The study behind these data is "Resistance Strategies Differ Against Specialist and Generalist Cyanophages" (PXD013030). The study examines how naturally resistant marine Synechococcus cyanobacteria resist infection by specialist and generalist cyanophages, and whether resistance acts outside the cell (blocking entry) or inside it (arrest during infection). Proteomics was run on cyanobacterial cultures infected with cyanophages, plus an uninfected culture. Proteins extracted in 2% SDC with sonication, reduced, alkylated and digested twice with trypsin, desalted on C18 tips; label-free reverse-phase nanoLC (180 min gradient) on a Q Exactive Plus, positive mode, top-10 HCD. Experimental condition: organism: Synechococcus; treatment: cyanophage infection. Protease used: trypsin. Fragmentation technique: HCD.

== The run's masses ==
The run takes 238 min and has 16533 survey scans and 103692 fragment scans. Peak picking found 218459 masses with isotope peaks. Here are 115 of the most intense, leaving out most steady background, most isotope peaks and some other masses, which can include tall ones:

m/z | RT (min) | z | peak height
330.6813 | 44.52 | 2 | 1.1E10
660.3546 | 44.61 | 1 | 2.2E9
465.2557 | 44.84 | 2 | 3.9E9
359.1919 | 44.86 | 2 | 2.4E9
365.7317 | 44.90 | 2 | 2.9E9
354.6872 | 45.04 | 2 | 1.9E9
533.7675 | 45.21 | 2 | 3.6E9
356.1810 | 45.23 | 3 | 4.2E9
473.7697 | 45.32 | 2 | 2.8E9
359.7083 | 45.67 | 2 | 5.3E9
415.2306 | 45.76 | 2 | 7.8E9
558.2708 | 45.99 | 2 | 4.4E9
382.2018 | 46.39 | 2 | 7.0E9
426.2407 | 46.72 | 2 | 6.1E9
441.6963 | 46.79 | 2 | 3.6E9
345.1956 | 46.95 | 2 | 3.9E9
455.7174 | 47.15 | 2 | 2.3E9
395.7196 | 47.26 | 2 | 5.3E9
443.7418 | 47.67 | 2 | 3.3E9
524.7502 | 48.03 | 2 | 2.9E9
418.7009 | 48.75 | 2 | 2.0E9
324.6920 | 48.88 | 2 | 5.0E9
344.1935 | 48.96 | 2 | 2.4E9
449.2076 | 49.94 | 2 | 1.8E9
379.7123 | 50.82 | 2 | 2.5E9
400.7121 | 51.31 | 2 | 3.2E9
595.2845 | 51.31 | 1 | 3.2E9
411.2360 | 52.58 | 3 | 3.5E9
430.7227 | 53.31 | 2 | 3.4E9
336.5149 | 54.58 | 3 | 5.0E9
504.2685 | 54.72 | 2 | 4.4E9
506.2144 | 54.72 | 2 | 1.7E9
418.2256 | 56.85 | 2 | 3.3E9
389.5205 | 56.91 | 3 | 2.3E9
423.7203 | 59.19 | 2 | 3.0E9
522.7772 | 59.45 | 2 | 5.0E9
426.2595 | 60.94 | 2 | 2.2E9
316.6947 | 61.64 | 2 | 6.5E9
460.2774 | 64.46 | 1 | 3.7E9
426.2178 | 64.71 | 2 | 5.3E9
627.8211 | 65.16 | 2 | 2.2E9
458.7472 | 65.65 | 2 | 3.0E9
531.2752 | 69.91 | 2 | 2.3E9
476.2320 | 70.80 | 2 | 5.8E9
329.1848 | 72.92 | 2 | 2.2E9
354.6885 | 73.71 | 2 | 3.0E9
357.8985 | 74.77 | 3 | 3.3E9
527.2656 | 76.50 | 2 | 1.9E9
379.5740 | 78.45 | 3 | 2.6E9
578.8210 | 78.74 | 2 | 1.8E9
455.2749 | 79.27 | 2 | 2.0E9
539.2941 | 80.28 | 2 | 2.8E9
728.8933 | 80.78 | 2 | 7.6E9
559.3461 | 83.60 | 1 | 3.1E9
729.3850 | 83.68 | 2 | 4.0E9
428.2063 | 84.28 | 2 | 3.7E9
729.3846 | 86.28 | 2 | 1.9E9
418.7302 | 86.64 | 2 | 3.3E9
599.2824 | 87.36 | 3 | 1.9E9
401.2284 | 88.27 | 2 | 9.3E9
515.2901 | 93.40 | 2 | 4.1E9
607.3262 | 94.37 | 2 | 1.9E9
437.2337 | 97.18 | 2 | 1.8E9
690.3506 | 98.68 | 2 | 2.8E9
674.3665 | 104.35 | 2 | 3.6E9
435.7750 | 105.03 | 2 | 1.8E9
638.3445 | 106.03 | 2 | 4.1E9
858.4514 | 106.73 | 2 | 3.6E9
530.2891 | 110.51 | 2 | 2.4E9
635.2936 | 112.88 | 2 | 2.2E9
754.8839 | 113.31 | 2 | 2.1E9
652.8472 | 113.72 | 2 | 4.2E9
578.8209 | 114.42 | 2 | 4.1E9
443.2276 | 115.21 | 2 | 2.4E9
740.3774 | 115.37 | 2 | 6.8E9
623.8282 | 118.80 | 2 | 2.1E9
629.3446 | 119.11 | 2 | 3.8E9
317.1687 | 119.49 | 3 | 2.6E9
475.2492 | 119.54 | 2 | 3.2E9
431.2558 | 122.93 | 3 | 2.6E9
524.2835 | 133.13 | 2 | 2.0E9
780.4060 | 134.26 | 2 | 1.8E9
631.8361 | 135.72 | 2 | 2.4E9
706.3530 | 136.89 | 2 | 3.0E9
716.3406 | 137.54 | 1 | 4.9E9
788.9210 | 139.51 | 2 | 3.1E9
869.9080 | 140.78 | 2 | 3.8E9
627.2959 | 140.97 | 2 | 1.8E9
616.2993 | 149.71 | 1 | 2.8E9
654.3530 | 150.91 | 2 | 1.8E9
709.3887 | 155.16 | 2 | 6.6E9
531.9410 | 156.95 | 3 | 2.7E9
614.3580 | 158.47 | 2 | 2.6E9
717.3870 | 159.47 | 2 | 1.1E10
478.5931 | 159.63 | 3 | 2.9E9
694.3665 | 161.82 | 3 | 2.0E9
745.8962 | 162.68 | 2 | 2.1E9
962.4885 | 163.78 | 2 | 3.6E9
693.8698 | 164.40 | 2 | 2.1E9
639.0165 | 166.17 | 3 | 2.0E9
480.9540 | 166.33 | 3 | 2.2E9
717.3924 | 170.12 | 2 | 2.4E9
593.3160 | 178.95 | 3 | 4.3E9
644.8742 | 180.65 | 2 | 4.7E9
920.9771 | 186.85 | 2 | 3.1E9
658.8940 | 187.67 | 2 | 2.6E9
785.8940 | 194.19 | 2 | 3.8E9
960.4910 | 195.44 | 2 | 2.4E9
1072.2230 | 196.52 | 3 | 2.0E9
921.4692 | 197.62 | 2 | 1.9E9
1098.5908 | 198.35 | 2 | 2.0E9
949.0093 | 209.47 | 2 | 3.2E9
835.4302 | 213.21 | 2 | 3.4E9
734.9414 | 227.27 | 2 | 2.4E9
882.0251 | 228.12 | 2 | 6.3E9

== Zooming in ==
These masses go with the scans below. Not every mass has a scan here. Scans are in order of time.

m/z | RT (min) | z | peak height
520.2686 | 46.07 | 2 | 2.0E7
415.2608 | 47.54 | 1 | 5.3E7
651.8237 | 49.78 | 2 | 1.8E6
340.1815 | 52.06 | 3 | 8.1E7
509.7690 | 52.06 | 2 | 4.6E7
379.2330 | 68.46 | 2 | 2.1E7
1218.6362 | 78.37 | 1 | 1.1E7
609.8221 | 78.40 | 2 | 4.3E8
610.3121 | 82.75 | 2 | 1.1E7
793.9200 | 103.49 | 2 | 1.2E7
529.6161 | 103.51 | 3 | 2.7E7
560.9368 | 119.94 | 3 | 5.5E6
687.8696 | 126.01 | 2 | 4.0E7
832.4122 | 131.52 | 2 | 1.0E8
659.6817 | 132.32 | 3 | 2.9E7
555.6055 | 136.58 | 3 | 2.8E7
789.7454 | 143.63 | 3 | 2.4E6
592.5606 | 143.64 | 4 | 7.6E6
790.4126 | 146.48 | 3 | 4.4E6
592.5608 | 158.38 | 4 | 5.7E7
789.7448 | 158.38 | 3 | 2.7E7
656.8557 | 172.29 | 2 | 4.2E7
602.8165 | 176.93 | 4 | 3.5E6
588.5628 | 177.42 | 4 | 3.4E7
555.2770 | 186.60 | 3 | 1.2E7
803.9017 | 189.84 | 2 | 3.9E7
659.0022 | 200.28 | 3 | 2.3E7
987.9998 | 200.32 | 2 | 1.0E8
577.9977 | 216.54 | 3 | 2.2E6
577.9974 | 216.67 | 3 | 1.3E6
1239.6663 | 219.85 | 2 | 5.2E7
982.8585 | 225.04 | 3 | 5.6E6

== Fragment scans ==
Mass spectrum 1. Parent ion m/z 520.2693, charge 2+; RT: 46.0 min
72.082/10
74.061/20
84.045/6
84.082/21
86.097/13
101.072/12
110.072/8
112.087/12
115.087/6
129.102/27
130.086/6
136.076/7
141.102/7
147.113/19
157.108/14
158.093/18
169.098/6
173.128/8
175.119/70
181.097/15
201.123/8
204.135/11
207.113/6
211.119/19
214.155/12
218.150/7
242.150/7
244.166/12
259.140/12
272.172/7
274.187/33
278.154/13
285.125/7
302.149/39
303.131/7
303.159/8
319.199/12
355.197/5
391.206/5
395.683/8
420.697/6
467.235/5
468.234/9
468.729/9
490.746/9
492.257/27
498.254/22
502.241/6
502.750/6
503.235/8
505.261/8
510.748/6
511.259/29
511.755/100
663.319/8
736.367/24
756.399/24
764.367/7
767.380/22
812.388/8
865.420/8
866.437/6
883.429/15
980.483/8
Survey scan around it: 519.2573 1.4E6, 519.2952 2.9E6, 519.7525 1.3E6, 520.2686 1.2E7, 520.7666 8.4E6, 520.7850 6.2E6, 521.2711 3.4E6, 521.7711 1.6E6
Proposed peptides:
1. RASSFNTTR, 99%
Fragment ions: y1 = 175.119 | y7 = 812.388 | y8 = 883.429 | b6 = 663.319 | b7 = 764.367 | b8 = 865.420 | y1-H2O = 157.108 | y1-NH3 = 158.093 | y2-NH3 = 259.140 | b2-NH3 = 211.119 | precursor-H2O(2+) = 511.259 | precursor-NH3(2+) = 511.755 | imm. T = 74.061 | imm. R-NH3 = 112.087

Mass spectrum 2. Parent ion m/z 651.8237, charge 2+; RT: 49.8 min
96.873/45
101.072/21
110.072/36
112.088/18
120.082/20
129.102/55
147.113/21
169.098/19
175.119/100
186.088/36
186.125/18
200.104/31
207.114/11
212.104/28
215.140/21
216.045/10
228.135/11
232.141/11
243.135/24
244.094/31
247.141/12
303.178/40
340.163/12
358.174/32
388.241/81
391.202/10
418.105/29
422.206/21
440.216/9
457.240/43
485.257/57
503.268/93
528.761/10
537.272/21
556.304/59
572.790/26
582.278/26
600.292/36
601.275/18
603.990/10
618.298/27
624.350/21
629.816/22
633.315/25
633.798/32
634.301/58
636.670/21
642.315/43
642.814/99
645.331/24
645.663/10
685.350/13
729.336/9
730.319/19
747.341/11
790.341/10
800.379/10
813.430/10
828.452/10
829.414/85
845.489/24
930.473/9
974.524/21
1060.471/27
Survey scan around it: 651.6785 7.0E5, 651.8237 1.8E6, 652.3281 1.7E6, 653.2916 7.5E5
Proposed peptides:
1. GTAQVVEN[+0.9840]DGRR, 99%
Fragment ions: y1 = 175.119 | y3 = 388.241 | y4 = 503.268 | y5 = 618.298 | y6 = 747.341 | y9(2+) = 537.272 | y10(2+) = 572.790 | b4 = 358.174 | b5 = 457.240 | b6 = 556.304 | b7 = 685.350 | b8 = 800.379 | y4-H2O = 485.257 | y5-H2O = 600.292 | y5-NH3 = 601.275 | y6-H2O = 729.336 | y6-NH3 = 730.319 | y9-NH3(2+) = 528.761 | b3-H2O = 212.104 | b4-H2O = 340.163 | b5-NH3 = 440.216 | precursor-H2O(2+) = 642.814 | internal AQ = 200.104 | internal QV = 228.135 | imm. Q = 101.072 | imm. R-NH3 = 112.088

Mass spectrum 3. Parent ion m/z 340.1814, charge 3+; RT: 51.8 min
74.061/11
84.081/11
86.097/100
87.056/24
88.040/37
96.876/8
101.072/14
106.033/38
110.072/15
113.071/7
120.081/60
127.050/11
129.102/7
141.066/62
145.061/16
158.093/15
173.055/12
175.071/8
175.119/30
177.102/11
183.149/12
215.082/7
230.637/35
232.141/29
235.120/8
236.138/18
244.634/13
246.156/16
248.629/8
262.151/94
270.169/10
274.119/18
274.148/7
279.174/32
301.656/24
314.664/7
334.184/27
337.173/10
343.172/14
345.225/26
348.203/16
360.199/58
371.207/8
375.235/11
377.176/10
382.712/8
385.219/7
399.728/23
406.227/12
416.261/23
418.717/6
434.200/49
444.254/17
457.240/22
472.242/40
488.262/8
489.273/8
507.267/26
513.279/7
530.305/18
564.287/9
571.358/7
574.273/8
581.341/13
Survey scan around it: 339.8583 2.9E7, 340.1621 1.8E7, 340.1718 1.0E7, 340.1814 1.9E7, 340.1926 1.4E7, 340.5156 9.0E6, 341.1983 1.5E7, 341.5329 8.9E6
Proposed peptides:
1. LRDSIGDSR, 99%
Fragment ions: y1 = 175.119 | y2 = 262.151 | y3 = 377.176 | y4 = 434.200 | y5(2+) = 274.148 | b3 = 385.219 | y1-NH3 = 158.093 | imm. L/I = 86.097 | imm. D = 88.040

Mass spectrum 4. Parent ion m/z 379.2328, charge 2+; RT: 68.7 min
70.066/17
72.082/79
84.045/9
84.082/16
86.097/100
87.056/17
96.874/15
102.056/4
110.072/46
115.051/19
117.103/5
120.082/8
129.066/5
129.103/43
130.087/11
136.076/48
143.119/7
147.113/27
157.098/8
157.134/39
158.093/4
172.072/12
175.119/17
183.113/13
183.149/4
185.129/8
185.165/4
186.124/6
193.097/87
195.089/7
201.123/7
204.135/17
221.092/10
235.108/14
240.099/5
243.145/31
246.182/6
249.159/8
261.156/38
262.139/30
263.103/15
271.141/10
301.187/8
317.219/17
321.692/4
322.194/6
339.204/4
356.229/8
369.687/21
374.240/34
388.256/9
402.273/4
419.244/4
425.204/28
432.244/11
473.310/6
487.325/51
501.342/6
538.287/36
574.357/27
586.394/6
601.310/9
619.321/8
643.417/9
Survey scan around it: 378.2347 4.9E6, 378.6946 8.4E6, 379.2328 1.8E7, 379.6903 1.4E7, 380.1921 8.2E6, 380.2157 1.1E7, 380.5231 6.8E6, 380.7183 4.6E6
Proposed peptides:
1. GGGVILGGK, 99%
Fragment ions: y1 = 147.113 | y2 = 204.135 | y3 = 261.156 | y4 = 374.240 | y5 = 487.325 | y6 = 586.394 | y7 = 643.417 | b2 = 115.051 | b3 = 172.072 | b4 = 271.141 | y1-H2O = 129.103 | y1-NH3 = 130.087 | y2-H2O = 186.124 | y3-H2O = 243.145 | y4-H2O = 356.229 | a2 = 87.056 | imm. V = 72.082 | imm. K-NH3 = 84.082 | imm. L/I = 86.097

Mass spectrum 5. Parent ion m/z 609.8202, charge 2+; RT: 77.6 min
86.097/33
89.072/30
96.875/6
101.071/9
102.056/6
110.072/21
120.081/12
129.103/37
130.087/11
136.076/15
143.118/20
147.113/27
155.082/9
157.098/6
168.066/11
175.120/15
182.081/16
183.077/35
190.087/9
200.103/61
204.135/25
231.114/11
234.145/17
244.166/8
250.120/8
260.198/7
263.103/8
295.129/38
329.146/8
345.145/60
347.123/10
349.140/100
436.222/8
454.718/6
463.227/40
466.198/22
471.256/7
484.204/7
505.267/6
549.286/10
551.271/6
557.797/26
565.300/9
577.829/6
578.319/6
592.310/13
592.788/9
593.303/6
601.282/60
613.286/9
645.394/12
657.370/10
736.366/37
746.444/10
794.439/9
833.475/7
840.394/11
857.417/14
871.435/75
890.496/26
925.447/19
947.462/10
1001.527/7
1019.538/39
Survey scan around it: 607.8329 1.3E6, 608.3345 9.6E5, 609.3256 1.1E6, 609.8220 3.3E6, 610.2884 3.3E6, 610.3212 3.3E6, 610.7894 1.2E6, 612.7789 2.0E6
Proposed peptides:
1. AQEGSTGTNLLK, 99%
Fragment ions: y1 = 147.113 | y2 = 260.198 | y6 = 645.394 | y7 = 746.444 | y8 = 833.475 | y9 = 890.496 | y10 = 1019.538 | b2 = 200.103 | b3 = 329.146 | y1-H2O = 129.103 | y1-NH3 = 130.087 | y10-H2O = 1001.527 | y11-H2O(2+) = 565.300 | b2-NH3 = 183.077 | imm. L/I = 86.097 | imm. Q = 101.071 | imm. E = 102.056

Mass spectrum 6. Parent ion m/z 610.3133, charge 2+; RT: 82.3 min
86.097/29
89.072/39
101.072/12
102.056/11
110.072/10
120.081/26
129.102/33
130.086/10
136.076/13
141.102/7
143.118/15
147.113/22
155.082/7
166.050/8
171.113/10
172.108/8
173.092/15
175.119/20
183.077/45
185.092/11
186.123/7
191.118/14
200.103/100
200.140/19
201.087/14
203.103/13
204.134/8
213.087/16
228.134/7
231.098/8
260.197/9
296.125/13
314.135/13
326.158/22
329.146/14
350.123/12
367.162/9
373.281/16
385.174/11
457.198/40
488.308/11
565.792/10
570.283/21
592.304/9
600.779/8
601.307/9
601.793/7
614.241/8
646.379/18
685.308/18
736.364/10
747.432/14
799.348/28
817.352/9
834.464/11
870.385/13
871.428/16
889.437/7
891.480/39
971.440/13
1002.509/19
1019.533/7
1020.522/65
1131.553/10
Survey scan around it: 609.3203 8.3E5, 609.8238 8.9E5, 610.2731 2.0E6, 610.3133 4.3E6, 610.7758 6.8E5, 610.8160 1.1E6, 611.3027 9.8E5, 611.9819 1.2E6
Relative to scan 5, this peptide measures about 0.99 Da heavier. Recurring here: scan 5's b2, b3, y1 and y2. Moved by the same mass: that scan's y6 to 646.379, y7 to 747.432, y8 to 834.464, y9 to 891.480, y10 to 1020.522.
Proposed peptides:
1. AQEGSTGTN[+0.9840]LLK, 99%
Fragment ions: y1 = 147.113 | y2 = 260.197 | y3 = 373.281 | y4 = 488.308 | y6 = 646.379 | y7 = 747.432 | y8 = 834.464 | y9 = 891.480 | y10 = 1020.522 | b2 = 200.103 | b3 = 329.146 | y1-H2O = 129.102 | y1-NH3 = 130.086 | y10-H2O = 1002.509 | y11-NH3 = 1131.553 | y11-H2O(2+) = 565.792 | b2-NH3 = 183.077 | b7-NH3 = 614.241 | a2 = 172.108 | precursor-H2O(2+) = 601.307 | imm. L/I = 86.097 | imm. Q = 101.072 | imm. E = 102.056

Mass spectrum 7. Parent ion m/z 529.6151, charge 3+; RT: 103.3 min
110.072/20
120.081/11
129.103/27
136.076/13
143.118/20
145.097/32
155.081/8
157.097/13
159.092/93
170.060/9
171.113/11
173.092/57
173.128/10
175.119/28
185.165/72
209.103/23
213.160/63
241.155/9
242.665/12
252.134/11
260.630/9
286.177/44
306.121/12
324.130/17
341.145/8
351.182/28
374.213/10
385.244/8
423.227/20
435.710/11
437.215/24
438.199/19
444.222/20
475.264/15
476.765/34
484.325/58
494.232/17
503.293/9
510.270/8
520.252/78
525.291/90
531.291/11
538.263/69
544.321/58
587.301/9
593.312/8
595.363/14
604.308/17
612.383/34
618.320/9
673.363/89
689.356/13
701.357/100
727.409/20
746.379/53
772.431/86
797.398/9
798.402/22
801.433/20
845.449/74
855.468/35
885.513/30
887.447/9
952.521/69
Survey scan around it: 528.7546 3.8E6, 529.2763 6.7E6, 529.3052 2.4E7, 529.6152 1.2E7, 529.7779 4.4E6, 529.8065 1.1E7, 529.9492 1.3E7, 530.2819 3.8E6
Proposed peptides:
1. HADLTPPGADQPIVR, 99%
Fragment ions: y1 = 175.119 | y4 = 484.325 | y4(2+) = 242.665 | y5 = 612.383 | y6 = 727.409 | y8 = 855.468 | y9 = 952.521 | y9(2+) = 476.765 | y10(2+) = 525.291 | b2 = 209.103 | b3 = 324.130 | b4 = 437.215 | b5 = 538.263 | b3-H2O = 306.121 | b5-H2O = 520.252 | b5-H2O(2+) = 260.630 | a5 = 510.270 | internal PPG = 252.134 | internal DQP = 341.145 | internal PPGAD = 438.199 | imm. H = 110.072
Apparently also in the isolation window: TAIVEGLAQR (2+), giving b2 = 173.092 | b3 = 286.177 | y3 = 374.213 | b4 = 385.244 | y5 = 544.321 | y6 = 673.363 | y7 = 772.431 | y8 = 885.513

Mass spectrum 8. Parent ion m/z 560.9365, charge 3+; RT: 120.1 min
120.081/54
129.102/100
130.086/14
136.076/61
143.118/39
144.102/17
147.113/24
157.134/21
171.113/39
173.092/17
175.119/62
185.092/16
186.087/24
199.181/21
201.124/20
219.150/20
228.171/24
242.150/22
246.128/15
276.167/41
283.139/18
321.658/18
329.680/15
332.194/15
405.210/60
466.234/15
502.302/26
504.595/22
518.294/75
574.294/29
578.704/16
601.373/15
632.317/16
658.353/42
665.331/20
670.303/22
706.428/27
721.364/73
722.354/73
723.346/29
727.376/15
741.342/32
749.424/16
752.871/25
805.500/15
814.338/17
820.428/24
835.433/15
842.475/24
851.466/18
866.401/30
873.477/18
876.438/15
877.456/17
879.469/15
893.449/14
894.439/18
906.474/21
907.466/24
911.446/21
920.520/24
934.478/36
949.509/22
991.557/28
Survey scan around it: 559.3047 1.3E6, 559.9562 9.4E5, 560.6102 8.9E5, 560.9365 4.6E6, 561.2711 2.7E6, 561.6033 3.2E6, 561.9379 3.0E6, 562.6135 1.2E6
Proposed peptides:
1. [+42.0106]-ANETM[+15.9949]GIALGM[+15.9949]IETR, 99%
Fragment ions: y1 = 175.119 | y2 = 276.167 | y3 = 405.210 | y4 = 518.294 | y5 = 665.331 | y6 = 722.354 | y7 = 835.433 | y8 = 906.474 | y6-CH4SO = 658.353 | y8-CH4SO = 842.475 | internal GIA = 242.150

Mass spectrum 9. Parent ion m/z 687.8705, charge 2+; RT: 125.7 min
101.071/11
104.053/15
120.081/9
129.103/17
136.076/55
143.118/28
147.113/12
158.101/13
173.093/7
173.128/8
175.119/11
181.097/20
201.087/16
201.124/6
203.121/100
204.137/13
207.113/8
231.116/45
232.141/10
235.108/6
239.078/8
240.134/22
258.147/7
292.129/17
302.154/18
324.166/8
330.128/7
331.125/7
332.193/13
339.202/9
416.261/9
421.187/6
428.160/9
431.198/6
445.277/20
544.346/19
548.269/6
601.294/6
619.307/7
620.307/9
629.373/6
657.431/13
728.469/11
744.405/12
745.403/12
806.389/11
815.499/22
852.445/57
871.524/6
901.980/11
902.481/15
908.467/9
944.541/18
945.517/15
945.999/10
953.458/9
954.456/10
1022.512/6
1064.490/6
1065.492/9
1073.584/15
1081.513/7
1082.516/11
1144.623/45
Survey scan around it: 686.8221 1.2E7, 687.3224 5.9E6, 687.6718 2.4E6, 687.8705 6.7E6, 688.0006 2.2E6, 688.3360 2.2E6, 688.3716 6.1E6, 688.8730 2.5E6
Proposed peptides:
1. MVAEESAIVLQGK, 99%
Fragment ions: y1 = 147.113 | y2 = 204.137 | y3 = 332.193 | y4 = 445.277 | y5 = 544.346 | y6 = 657.431 | y7 = 728.469 | y8 = 815.499 | y9 = 944.541 | y10 = 1073.584 | y11 = 1144.623 | b2 = 231.116 | b3 = 302.154 | b4 = 431.198 | y1-H2O = 129.103 | a2 = 203.121 | internal AEE = 330.128 | imm. Q = 101.071 | imm. M = 104.053

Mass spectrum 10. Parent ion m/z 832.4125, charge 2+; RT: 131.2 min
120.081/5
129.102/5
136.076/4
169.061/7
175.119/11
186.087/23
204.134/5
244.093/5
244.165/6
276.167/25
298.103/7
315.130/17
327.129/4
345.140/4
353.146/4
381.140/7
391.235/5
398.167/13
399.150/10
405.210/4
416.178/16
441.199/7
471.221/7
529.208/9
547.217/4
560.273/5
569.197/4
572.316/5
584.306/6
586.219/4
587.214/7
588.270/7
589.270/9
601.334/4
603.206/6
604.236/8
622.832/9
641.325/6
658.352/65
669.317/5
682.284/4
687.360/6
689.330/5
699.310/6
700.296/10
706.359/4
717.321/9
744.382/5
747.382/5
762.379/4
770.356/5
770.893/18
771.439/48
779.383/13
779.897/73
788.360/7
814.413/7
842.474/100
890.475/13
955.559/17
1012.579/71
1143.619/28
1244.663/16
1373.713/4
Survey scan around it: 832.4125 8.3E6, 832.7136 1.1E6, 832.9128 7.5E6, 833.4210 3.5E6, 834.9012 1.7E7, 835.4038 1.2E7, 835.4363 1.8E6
Relative to scan 8, the neutral mass is about 16.98 Da lighter. The peaks in common include that scan's y1, y2 and y3.
Proposed peptides:
1. ANETMGIALGM[+57.0215]IETR, 65%
2. other, 35%
Fragment ions: y1 = 175.119 | y2 = 276.167 | y3 = 405.210 | y5 = 706.359 | b2 = 186.087 | b3 = 315.130 | b4 = 416.178 | b5 = 547.217 | b6 = 604.236 | b7 = 717.321 | b8 = 788.360 | y5-NH3 = 689.330 | b2-NH3 = 169.061 | b3-NH3 = 298.103 | b4-H2O = 398.167 | b4-NH3 = 399.150 | b5-H2O = 529.208 | b6-NH3 = 587.214 | b7-H2O = 699.310 | b7-NH3 = 700.296 | b8-H2O = 770.356 | internal NET-H2O = 327.129 | internal NET = 345.140

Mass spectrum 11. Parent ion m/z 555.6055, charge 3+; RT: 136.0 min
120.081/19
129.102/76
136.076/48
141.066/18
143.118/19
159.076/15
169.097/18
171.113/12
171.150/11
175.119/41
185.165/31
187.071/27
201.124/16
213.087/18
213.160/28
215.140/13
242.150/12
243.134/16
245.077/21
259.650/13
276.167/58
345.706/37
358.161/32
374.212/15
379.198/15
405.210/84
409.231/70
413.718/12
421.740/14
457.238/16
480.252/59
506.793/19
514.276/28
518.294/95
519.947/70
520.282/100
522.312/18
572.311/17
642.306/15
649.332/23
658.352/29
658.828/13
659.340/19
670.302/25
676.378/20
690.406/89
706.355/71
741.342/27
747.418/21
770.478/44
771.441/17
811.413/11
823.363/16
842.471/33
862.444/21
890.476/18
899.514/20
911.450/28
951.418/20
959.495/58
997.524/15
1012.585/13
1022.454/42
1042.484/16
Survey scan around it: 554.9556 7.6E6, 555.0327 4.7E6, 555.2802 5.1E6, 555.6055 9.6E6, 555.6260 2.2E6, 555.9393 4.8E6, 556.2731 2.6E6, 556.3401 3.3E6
Compared with scan 8, this peptide measures about 15.99 Da lighter. The peaks in common include scan 8's y1, y2, y3 and y4. Moved by the same mass: that scan's y5 to 649.332, y6 to 706.355, y8 to 890.476.
Proposed peptides:
1. [+42.0106]-ANETM[+15.9949]GIALGMIETR, 99%
Fragment ions: y1 = 175.119 | y2 = 276.167 | y3 = 405.210 | y4 = 518.294 | y4(2+) = 259.650 | y5 = 649.332 | y6 = 706.355 | y8 = 890.476 | internal GIA = 242.150

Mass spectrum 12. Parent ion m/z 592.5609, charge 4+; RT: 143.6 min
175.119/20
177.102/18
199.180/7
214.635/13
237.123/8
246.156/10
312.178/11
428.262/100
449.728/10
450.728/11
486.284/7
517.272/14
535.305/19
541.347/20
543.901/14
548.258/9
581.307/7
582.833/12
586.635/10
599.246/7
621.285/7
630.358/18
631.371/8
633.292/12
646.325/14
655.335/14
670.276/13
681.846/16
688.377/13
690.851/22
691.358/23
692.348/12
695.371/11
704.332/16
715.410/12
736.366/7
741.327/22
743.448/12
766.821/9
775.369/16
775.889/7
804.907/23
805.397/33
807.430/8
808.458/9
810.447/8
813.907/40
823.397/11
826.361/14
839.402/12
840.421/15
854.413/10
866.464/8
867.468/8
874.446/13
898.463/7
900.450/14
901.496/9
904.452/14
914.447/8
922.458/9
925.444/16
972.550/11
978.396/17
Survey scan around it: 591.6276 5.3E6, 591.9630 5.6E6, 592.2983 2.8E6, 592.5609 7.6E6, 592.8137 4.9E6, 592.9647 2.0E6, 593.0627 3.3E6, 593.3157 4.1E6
Proposed peptides:
1. KSVHEPMQTGITAIDAM[+15.9949]IPVGR, 90%
Fragment ions: y1 = 175.119 | y4 = 428.262 | y4(2+) = 214.635 | y5 = 541.347 | y6 = 688.377 | y8 = 874.446 | b5 = 581.307 | b12(2+) = 655.335 | b13(2+) = 690.851 | b15(2+) = 804.907 | b16(2+) = 840.421 | y8-CH4SO = 810.447 | b12-H2O(2+) = 646.325 | b13-H2O(2+) = 681.846 | b13(2+) iso1 = 691.358

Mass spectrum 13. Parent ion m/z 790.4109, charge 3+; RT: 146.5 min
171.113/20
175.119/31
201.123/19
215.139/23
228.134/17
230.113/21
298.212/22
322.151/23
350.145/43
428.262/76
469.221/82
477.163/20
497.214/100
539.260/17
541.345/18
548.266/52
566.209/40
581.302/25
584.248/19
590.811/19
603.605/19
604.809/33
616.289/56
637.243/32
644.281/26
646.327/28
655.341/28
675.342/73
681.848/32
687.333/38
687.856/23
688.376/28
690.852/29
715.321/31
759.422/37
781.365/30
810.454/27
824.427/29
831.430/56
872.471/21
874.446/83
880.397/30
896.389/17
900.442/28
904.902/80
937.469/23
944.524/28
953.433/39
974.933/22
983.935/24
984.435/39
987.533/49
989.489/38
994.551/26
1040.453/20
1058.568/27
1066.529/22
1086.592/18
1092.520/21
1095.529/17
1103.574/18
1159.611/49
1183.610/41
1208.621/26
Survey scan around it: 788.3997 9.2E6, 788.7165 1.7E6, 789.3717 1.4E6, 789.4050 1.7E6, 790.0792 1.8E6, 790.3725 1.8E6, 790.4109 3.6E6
Proposed peptides:
1. KSVHEPMQTGITAIDAM[+15.9949]IPVGR with an M+2 precursor, 99%
Fragment ions: y1 = 175.119 | y4 = 428.262 | y5 = 541.345 | y6 = 688.376 | y7 = 759.422 | y8 = 874.446 | y9 = 987.533 | y10 = 1058.568 | y11 = 1159.611 | b5 = 581.302 | b8 = 937.469 | b10 = 1095.529 | b10(2+) = 548.266 | b11 = 1208.621 | b11(2+) = 604.809 | b12(2+) = 655.341 | b13(2+) = 690.852 | y8-CH4SO = 810.454 | b10-H2O(2+) = 539.260 | b12-H2O(2+) = 646.327 | b13-H2O(2+) = 681.848 | b16-H2O(2+) = 831.430

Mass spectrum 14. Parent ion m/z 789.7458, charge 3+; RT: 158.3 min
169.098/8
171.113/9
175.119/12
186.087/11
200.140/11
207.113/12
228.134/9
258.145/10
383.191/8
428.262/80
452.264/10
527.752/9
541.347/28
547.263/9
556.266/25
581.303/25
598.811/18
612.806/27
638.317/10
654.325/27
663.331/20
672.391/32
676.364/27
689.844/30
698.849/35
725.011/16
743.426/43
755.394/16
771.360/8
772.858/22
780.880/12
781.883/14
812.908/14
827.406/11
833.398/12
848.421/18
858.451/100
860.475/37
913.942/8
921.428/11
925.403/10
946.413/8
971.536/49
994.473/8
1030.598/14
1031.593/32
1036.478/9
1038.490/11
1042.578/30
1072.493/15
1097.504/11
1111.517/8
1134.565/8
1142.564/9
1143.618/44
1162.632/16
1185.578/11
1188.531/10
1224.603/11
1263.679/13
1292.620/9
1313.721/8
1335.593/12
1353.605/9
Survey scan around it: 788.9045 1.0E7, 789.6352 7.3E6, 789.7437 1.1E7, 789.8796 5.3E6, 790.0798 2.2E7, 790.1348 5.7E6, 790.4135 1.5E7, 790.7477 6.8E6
The same neutral mass as scan 12, at another charge, but 15 min later. A modification may sit on another residue here, which would move the fragments between the two sites. Shared peaks include scan 12's b5, y1, y4 and y5.
Proposed peptides:
1. KSVHEPM[+15.9949]QTGITAIDAMIPVGR, 99%
Fragment ions: y1 = 175.119 | y4 = 428.262 | y5 = 541.347 | y6 = 672.391 | y7 = 743.426 | y8 = 858.451 | y9 = 971.536 | y10 = 1042.578 | y11 = 1143.618 | y13 = 1313.721 | b4 = 452.264 | b5 = 581.303 | b9(2+) = 527.752 | b10 = 1111.517 | b10(2+) = 556.266 | b11 = 1224.603 | b11(2+) = 612.806 | b12(2+) = 663.331 | b13(2+) = 698.849 | b14(2+) = 755.394 | b15(2+) = 812.908 | b16(2+) = 848.421 | b17(2+) = 913.942 | b9-H2O = 1036.478 | b10-H2O(2+) = 547.263 | b12-H2O(2+) = 654.325 | b13-H2O(2+) = 689.844 | internal GI = 171.113

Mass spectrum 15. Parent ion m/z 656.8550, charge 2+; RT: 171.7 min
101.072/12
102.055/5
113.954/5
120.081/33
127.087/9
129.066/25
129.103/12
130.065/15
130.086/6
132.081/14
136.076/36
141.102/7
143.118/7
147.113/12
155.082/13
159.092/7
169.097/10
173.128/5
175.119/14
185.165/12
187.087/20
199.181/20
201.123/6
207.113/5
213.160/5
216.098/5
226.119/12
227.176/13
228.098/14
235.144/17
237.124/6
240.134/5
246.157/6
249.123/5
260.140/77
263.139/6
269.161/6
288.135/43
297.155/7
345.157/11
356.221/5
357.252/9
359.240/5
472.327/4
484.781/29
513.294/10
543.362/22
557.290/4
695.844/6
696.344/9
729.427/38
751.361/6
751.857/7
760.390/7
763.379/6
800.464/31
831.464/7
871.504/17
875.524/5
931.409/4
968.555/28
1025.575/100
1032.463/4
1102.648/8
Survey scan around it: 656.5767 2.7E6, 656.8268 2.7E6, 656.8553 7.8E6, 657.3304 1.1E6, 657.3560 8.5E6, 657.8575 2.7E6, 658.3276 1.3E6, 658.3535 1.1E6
Proposed peptides:
1. TWGPAAADALLAR, 99%
Fragment ions: y1 = 175.119 | y2 = 246.157 | y3 = 359.240 | y4 = 472.327 | y5 = 543.362 | y7 = 729.427 | y8 = 800.464 | y9 = 871.504 | y10 = 968.555 | y10(2+) = 484.781 | y11 = 1025.575 | y11(2+) = 513.294 | b2 = 288.135 | b3 = 345.157 | a2 = 260.140 | internal GP-CO = 127.087 | internal PA-CO = 141.102 | internal GP = 155.082 | internal PA = 169.097 | internal LL-CO = 199.181 | internal GPA = 226.119 | internal LL = 227.176 | internal PAA = 240.134 | internal GPAA = 297.155 | imm. W = 159.092

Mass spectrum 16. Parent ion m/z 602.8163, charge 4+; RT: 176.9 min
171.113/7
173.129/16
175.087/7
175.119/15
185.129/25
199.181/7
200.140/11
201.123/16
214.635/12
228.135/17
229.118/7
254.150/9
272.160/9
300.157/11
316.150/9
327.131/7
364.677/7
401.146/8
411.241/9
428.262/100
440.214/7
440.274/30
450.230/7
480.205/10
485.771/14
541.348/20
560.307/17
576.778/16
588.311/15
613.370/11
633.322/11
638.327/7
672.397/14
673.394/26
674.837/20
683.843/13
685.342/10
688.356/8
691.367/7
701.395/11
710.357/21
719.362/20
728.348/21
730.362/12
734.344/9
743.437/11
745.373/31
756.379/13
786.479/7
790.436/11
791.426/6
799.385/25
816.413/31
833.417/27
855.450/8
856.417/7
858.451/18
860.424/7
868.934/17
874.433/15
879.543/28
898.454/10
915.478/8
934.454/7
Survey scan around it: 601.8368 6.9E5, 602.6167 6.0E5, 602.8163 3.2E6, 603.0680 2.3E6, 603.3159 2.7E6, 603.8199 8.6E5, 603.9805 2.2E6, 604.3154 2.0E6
Proposed peptides:
1. [+57.0215]-KSVHEPMQTGITAIDAMIPVGR, 25%
2. KSVH[+57.0215]EPMQTGITAIDAMIPVGR, 25%
3. K[+57.0215]SVHEPMQTGITAIDAMIPVGR, 15%
4. other, 35%
These differ only in where the modification sits.
Fragment ions under the best match: y1 = 175.119 | y4 = 428.262 | y4(2+) = 214.635 | y5 = 541.348 | y8 = 858.451 | b5 = 638.327 | b10(2+) = 576.778 | b11(2+) = 633.322 | b12(2+) = 683.843 | b13(2+) = 719.362 | b15(2+) = 833.417 | b16(2+) = 868.934 | b17(2+) = 934.454 | b12-H2O(2+) = 674.837 | b13-H2O(2+) = 710.357 | b16-NH3(2+) = 860.424 | internal GI = 171.113 | internal AI = 185.129 | internal ID-CO = 201.123 | internal ID = 229.118 | internal PVG = 254.150 | internal TGI = 272.160 | internal AID = 300.157

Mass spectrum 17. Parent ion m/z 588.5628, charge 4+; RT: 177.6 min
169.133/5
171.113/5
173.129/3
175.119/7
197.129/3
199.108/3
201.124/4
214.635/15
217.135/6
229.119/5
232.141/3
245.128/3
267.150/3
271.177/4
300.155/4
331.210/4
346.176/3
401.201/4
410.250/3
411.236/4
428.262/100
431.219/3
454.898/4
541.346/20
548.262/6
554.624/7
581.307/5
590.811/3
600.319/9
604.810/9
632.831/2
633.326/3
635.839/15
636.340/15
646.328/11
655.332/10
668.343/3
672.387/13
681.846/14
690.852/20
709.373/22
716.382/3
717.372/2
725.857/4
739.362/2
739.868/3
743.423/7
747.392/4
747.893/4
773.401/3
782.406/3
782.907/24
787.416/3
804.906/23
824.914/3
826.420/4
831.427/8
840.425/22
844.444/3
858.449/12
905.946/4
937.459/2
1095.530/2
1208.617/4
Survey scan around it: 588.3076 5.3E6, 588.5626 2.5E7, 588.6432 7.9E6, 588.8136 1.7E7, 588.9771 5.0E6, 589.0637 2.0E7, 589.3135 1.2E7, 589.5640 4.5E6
Relative to scan 12, this peptide measures about 15.99 Da lighter. Recurring here: scan 12's b12(2+), b13(2+), b15(2+), b16(2+), y1, y4, y4(2+) and y5. Moved by the same mass: that scan's y6 to 672.387, y8 to 858.449.
Proposed peptides:
1. KSVHEPMQTGITAIDAMIPVGR, 99%
Fragment ions: y1 = 175.119 | y2 = 232.141 | y3 = 331.210 | y4 = 428.262 | y4(2+) = 214.635 | y5 = 541.346 | y5(2+) = 271.177 | y6 = 672.387 | y7 = 743.423 | y8 = 858.449 | b5 = 581.307 | b8 = 937.459 | b10 = 1095.530 | b10(2+) = 548.262 | b11 = 1208.617 | b11(2+) = 604.810 | b12(2+) = 655.332 | b13(2+) = 690.852 | b14(2+) = 747.392 | b15(2+) = 804.906 | b16(2+) = 840.425 | b17(2+) = 905.946 | y4-H2O = 410.250 | y4-NH3 = 411.236 | b2-NH3 = 199.108 | b12-H2O(2+) = 646.328 | b13-H2O(2+) = 681.846 | b16-H2O(2+) = 831.427 | internal PV-CO = 169.133 | internal GI = 171.113 | internal PV = 197.129 | internal ID-CO = 201.124 | internal ID = 229.119 | internal AID = 300.155 | internal TAID = 401.201 | b14(2+) iso1 = 747.893

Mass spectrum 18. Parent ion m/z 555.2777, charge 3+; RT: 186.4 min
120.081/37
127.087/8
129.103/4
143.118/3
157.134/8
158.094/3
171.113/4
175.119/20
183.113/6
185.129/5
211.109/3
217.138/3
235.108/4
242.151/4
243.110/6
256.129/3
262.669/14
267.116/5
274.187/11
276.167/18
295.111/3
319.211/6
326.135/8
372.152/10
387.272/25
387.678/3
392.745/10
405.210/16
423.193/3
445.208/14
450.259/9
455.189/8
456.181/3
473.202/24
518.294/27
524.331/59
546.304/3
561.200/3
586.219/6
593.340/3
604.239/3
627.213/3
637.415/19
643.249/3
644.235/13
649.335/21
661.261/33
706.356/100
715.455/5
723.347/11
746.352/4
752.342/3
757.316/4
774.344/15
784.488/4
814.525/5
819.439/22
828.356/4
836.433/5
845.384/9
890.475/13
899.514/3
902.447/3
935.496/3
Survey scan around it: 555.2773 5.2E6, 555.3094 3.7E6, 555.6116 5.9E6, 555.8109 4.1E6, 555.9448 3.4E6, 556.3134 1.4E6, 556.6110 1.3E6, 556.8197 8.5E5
Against scan 11, the neutral mass is about 0.98 Da lighter. Recurring here: scan 11's y1, y2, y3, y4, y5, y6 and y8.
Proposed peptides:
1. [+57.0215]-ANETMGIALGMIETR, 70%
2. other, 30%
Fragment ions: y1 = 175.119 | y2 = 276.167 | y3 = 405.210 | y4 = 518.294 | y5 = 649.335 | y6 = 706.356 | y7 = 819.439 | y8 = 890.475 | b2 = 243.110 | b3 = 372.152 | b4 = 473.202 | b5 = 604.239 | b6 = 661.261 | b7 = 774.344 | b8 = 845.384 | y1-NH3 = 158.094 | b4-H2O = 455.189 | b6-H2O = 643.249 | b6-NH3 = 644.235 | b7-NH3 = 757.316 | b8-NH3 = 828.356 | a7 = 746.352 | internal GI-CO = 143.118 | internal IA-CO = 157.134 | internal GI = 171.113 | internal IA = 185.129 | internal GIA = 242.151

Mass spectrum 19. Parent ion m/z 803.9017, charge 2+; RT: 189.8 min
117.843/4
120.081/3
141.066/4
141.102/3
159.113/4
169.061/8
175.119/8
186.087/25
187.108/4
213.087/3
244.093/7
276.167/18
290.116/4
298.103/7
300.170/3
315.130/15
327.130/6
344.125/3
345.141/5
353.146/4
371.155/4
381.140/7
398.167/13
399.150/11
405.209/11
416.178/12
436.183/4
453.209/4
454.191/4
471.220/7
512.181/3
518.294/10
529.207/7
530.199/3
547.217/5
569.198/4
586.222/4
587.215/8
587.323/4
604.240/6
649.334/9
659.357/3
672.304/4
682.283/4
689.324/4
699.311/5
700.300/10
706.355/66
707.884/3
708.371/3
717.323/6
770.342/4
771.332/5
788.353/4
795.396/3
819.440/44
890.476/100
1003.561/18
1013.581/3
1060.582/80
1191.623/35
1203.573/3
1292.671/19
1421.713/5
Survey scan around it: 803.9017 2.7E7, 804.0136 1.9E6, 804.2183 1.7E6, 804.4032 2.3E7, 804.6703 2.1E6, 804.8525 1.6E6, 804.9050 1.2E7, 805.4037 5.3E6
Compared with scan 11, this peptide measures about 58.01 Da lighter. The peaks in common include scan 11's y1, y2, y3, y4, y5, y6 and y8.
Proposed peptides:
1. ANETMGIALGMIETR, 99%
Fragment ions: y1 = 175.119 | y2 = 276.167 | y3 = 405.209 | y4 = 518.294 | y5 = 649.334 | y6 = 706.355 | y7 = 819.440 | y8 = 890.476 | y9 = 1003.561 | y10 = 1060.582 | y11 = 1191.623 | y12 = 1292.671 | y13 = 1421.713 | b2 = 186.087 | b3 = 315.130 | b4 = 416.178 | b5 = 547.217 | b6 = 604.240 | b7 = 717.323 | b8 = 788.353 | y6-NH3 = 689.324 | b2-NH3 = 169.061 | b3-NH3 = 298.103 | b4-H2O = 398.167 | b4-NH3 = 399.150 | b5-H2O = 529.207 | b6-NH3 = 587.215 | b7-H2O = 699.311 | b7-NH3 = 700.300 | b8-NH3 = 771.332 | internal NE = 244.093 | internal TMG = 290.116 | internal NET-H2O = 327.130 | internal NET = 345.141

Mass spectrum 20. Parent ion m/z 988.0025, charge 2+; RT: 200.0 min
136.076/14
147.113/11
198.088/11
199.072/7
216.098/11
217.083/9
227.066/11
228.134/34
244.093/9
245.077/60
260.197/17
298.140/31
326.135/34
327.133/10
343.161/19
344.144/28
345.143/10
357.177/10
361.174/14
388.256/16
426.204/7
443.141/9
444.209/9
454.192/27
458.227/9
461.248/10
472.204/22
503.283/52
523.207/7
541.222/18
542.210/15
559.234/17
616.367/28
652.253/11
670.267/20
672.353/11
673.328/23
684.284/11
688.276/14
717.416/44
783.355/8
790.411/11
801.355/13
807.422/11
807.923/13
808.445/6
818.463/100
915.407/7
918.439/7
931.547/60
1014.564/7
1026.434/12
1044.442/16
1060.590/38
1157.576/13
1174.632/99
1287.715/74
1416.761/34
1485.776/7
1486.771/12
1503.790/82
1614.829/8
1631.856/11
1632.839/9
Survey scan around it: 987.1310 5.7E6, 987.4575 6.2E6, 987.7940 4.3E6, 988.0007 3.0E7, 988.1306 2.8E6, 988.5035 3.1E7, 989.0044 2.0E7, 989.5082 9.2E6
Proposed peptides:
1. EDVQSELNEITTLDQLK, 99%
Fragment ions: y1 = 147.113 | y2 = 260.197 | y3 = 388.256 | y4 = 503.283 | y5 = 616.367 | y6 = 717.416 | y7 = 818.463 | y8 = 931.547 | y9 = 1060.590 | y10 = 1174.632 | y11 = 1287.715 | y12 = 1416.761 | y13 = 1503.790 | y14 = 1631.856 | b2 = 245.077 | b3 = 344.144 | b4 = 472.204 | b5 = 559.234 | b6 = 688.276 | b7 = 801.355 | b8 = 915.407 | b9 = 1044.442 | y13-H2O = 1485.776 | y13-NH3 = 1486.771 | y14-NH3 = 1614.829 | y14-H2O(2+) = 807.422 | y14-NH3(2+) = 807.923 | b2-H2O = 227.066 | b3-H2O = 326.135 | b4-H2O = 454.192 | b5-H2O = 541.222 | b5-NH3 = 542.210 | b6-H2O = 670.267 | b7-H2O = 783.355 | b9-H2O = 1026.434 | a2 = 217.083 | a4 = 444.209 | internal QS-H2O = 198.088 | internal QS = 216.098 | internal VQ = 228.134 | internal NE = 244.093 | internal QSE-H2O = 327.133 | internal DVQ = 343.161 | internal QSE = 345.143 | internal ELN = 357.177 | internal QSEL = 458.227

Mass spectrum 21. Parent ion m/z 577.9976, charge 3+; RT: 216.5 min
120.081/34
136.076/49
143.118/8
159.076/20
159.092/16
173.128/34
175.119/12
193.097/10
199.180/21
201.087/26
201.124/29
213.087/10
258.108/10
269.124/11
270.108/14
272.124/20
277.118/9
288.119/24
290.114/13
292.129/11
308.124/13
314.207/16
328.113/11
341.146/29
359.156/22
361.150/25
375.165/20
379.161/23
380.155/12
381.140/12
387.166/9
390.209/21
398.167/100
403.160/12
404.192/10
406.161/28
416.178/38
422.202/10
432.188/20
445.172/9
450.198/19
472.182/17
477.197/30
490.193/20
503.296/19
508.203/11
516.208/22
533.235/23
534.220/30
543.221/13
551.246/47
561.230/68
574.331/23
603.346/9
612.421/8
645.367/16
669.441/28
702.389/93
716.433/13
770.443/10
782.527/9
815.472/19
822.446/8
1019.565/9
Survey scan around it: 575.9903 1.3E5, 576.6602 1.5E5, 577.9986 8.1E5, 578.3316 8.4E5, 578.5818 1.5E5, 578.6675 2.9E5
Proposed peptides:
1. TVLVTGAAGFIGAALSQR, 99%
Fragment ions: y1 = 175.119 | y3 = 390.209 | y4 = 503.296 | y5 = 574.331 | y6 = 645.367 | y7 = 702.389 | y8 = 815.472 | y10 = 1019.565 | b2 = 201.124 | b3 = 314.207 | b9 = 770.443 | a2 = 173.128 | imm. F = 120.081

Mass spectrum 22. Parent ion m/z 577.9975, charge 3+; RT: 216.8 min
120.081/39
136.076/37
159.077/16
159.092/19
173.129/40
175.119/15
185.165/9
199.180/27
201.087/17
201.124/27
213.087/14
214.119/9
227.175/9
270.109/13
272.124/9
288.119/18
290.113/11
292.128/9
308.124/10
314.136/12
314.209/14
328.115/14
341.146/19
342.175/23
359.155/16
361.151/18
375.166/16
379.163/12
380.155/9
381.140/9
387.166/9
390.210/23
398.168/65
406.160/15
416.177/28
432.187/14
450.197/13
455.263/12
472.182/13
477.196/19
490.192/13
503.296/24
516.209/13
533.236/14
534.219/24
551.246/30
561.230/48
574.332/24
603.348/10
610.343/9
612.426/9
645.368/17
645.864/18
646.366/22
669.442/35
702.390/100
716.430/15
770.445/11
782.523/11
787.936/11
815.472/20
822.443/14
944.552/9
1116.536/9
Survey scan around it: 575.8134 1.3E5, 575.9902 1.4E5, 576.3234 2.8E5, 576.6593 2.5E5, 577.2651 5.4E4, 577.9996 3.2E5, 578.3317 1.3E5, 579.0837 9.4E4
Same precursor as scan 21 and at about the same time. Recurring here: scan 21's b9, y1, y3, y4, y5, y6, y7 and y8.
Proposed peptides:
1. TVLVTGAAGFIGAALSQR, 99%
Fragment ions: y1 = 175.119 | y3 = 390.210 | y4 = 503.296 | y5 = 574.332 | y6 = 645.368 | y7 = 702.390 | y8 = 815.472 | b2 = 201.124 | b3 = 314.209 | b9 = 770.445 | a2 = 173.129 | imm. F = 120.081

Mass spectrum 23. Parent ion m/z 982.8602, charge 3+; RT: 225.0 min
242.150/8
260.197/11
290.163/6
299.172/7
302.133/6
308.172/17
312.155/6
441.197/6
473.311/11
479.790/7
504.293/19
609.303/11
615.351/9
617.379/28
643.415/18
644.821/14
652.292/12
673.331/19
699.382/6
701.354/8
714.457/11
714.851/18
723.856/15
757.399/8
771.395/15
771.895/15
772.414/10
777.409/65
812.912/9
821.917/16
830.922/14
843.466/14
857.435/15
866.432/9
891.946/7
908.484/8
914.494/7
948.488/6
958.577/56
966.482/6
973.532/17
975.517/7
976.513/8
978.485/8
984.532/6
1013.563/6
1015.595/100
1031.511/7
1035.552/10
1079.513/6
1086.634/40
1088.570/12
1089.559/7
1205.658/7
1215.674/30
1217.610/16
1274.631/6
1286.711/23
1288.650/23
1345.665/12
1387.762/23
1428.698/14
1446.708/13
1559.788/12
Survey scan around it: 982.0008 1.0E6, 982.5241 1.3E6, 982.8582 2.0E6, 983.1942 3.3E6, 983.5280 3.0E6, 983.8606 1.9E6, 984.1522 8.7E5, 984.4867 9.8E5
Proposed peptides:
1. HGLPVLC[+57.0215]PVDEAGTLTAEAGPFAGLNVLK, 90%
Fragment ions: y2 = 260.197 | y4 = 473.311 | y6 = 643.415 | y7 = 714.457 | y9 = 958.577 | y9(2+) = 479.790 | y10 = 1015.595 | y11 = 1086.634 | y12 = 1215.674 | y13 = 1286.711 | y14 = 1387.762 | b3 = 308.172 | b5 = 504.293 | b6 = 617.379 | b7 = 777.409 | b9 = 973.532 | b11 = 1217.610 | b11(2+) = 609.303 | b12 = 1288.650 | b12(2+) = 644.821 | b13 = 1345.665 | b13(2+) = 673.331 | b14 = 1446.708 | b14(2+) = 723.856 | b15 = 1559.788 | b16(2+) = 830.922 | b19(2+) = 966.482 | b3-H2O = 290.163 | b14-H2O = 1428.698 | b14-H2O(2+) = 714.851 | b15-H2O(2+) = 771.395 | b16-H2O(2+) = 821.917 | b17-H2O(2+) = 857.435 | internal AGL = 242.150 | internal TAE = 302.133 | internal PVD = 312.155 | internal PVDE = 441.197 | b15-H2O(2+) iso1 = 771.895

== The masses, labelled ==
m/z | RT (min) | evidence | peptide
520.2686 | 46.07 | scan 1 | RASSFNTTR
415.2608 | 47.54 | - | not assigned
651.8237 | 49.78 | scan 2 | GTAQVVEN[+0.9840]DGRR
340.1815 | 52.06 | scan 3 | LRDSIGDSR
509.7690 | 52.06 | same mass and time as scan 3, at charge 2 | LRDSIGDSR
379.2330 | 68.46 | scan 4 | GGGVILGGK
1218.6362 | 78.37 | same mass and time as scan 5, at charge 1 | AQEGSTGTNLLK
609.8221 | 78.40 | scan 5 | AQEGSTGTNLLK
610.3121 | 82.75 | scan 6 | AQEGSTGTN[+0.9840]LLK
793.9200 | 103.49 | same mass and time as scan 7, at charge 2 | HADLTPPGADQPIVR
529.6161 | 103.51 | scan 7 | HADLTPPGADQPIVR
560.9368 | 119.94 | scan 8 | [+42.0106]-ANETM[+15.9949]GIALGM[+15.9949]IETR
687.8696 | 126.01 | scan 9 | MVAEESAIVLQGK
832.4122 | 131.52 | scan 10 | ANETMGIALGM[+57.0215]IETR (uncertain)
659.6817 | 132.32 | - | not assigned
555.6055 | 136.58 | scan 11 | [+42.0106]-ANETM[+15.9949]GIALGMIETR
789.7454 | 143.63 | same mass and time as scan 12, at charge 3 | KSVHEPMQTGITAIDAM[+15.9949]IPVGR
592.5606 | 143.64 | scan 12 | KSVHEPMQTGITAIDAM[+15.9949]IPVGR
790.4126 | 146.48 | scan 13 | KSVHEPMQTGITAIDAM[+15.9949]IPVGR with an M+2 precursor
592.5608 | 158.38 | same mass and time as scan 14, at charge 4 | KSVHEPM[+15.9949]QTGITAIDAMIPVGR
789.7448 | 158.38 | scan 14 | KSVHEPM[+15.9949]QTGITAIDAMIPVGR
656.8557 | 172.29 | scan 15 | TWGPAAADALLAR
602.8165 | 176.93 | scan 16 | [+57.0215]-KSVHEPMQTGITAIDAMIPVGR (only a guess)
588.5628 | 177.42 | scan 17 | KSVHEPMQTGITAIDAMIPVGR
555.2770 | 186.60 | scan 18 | [+57.0215]-ANETMGIALGMIETR (uncertain)
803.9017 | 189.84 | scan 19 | ANETMGIALGMIETR
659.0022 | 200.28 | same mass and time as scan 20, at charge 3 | EDVQSELNEITTLDQLK
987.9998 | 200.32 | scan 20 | EDVQSELNEITTLDQLK
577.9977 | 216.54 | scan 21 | TVLVTGAAGFIGAALSQR
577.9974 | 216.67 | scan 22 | TVLVTGAAGFIGAALSQR
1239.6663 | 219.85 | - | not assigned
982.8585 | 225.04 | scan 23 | HGLPVLC[+57.0215]PVDEAGTLTAEAGPFAGLNVLK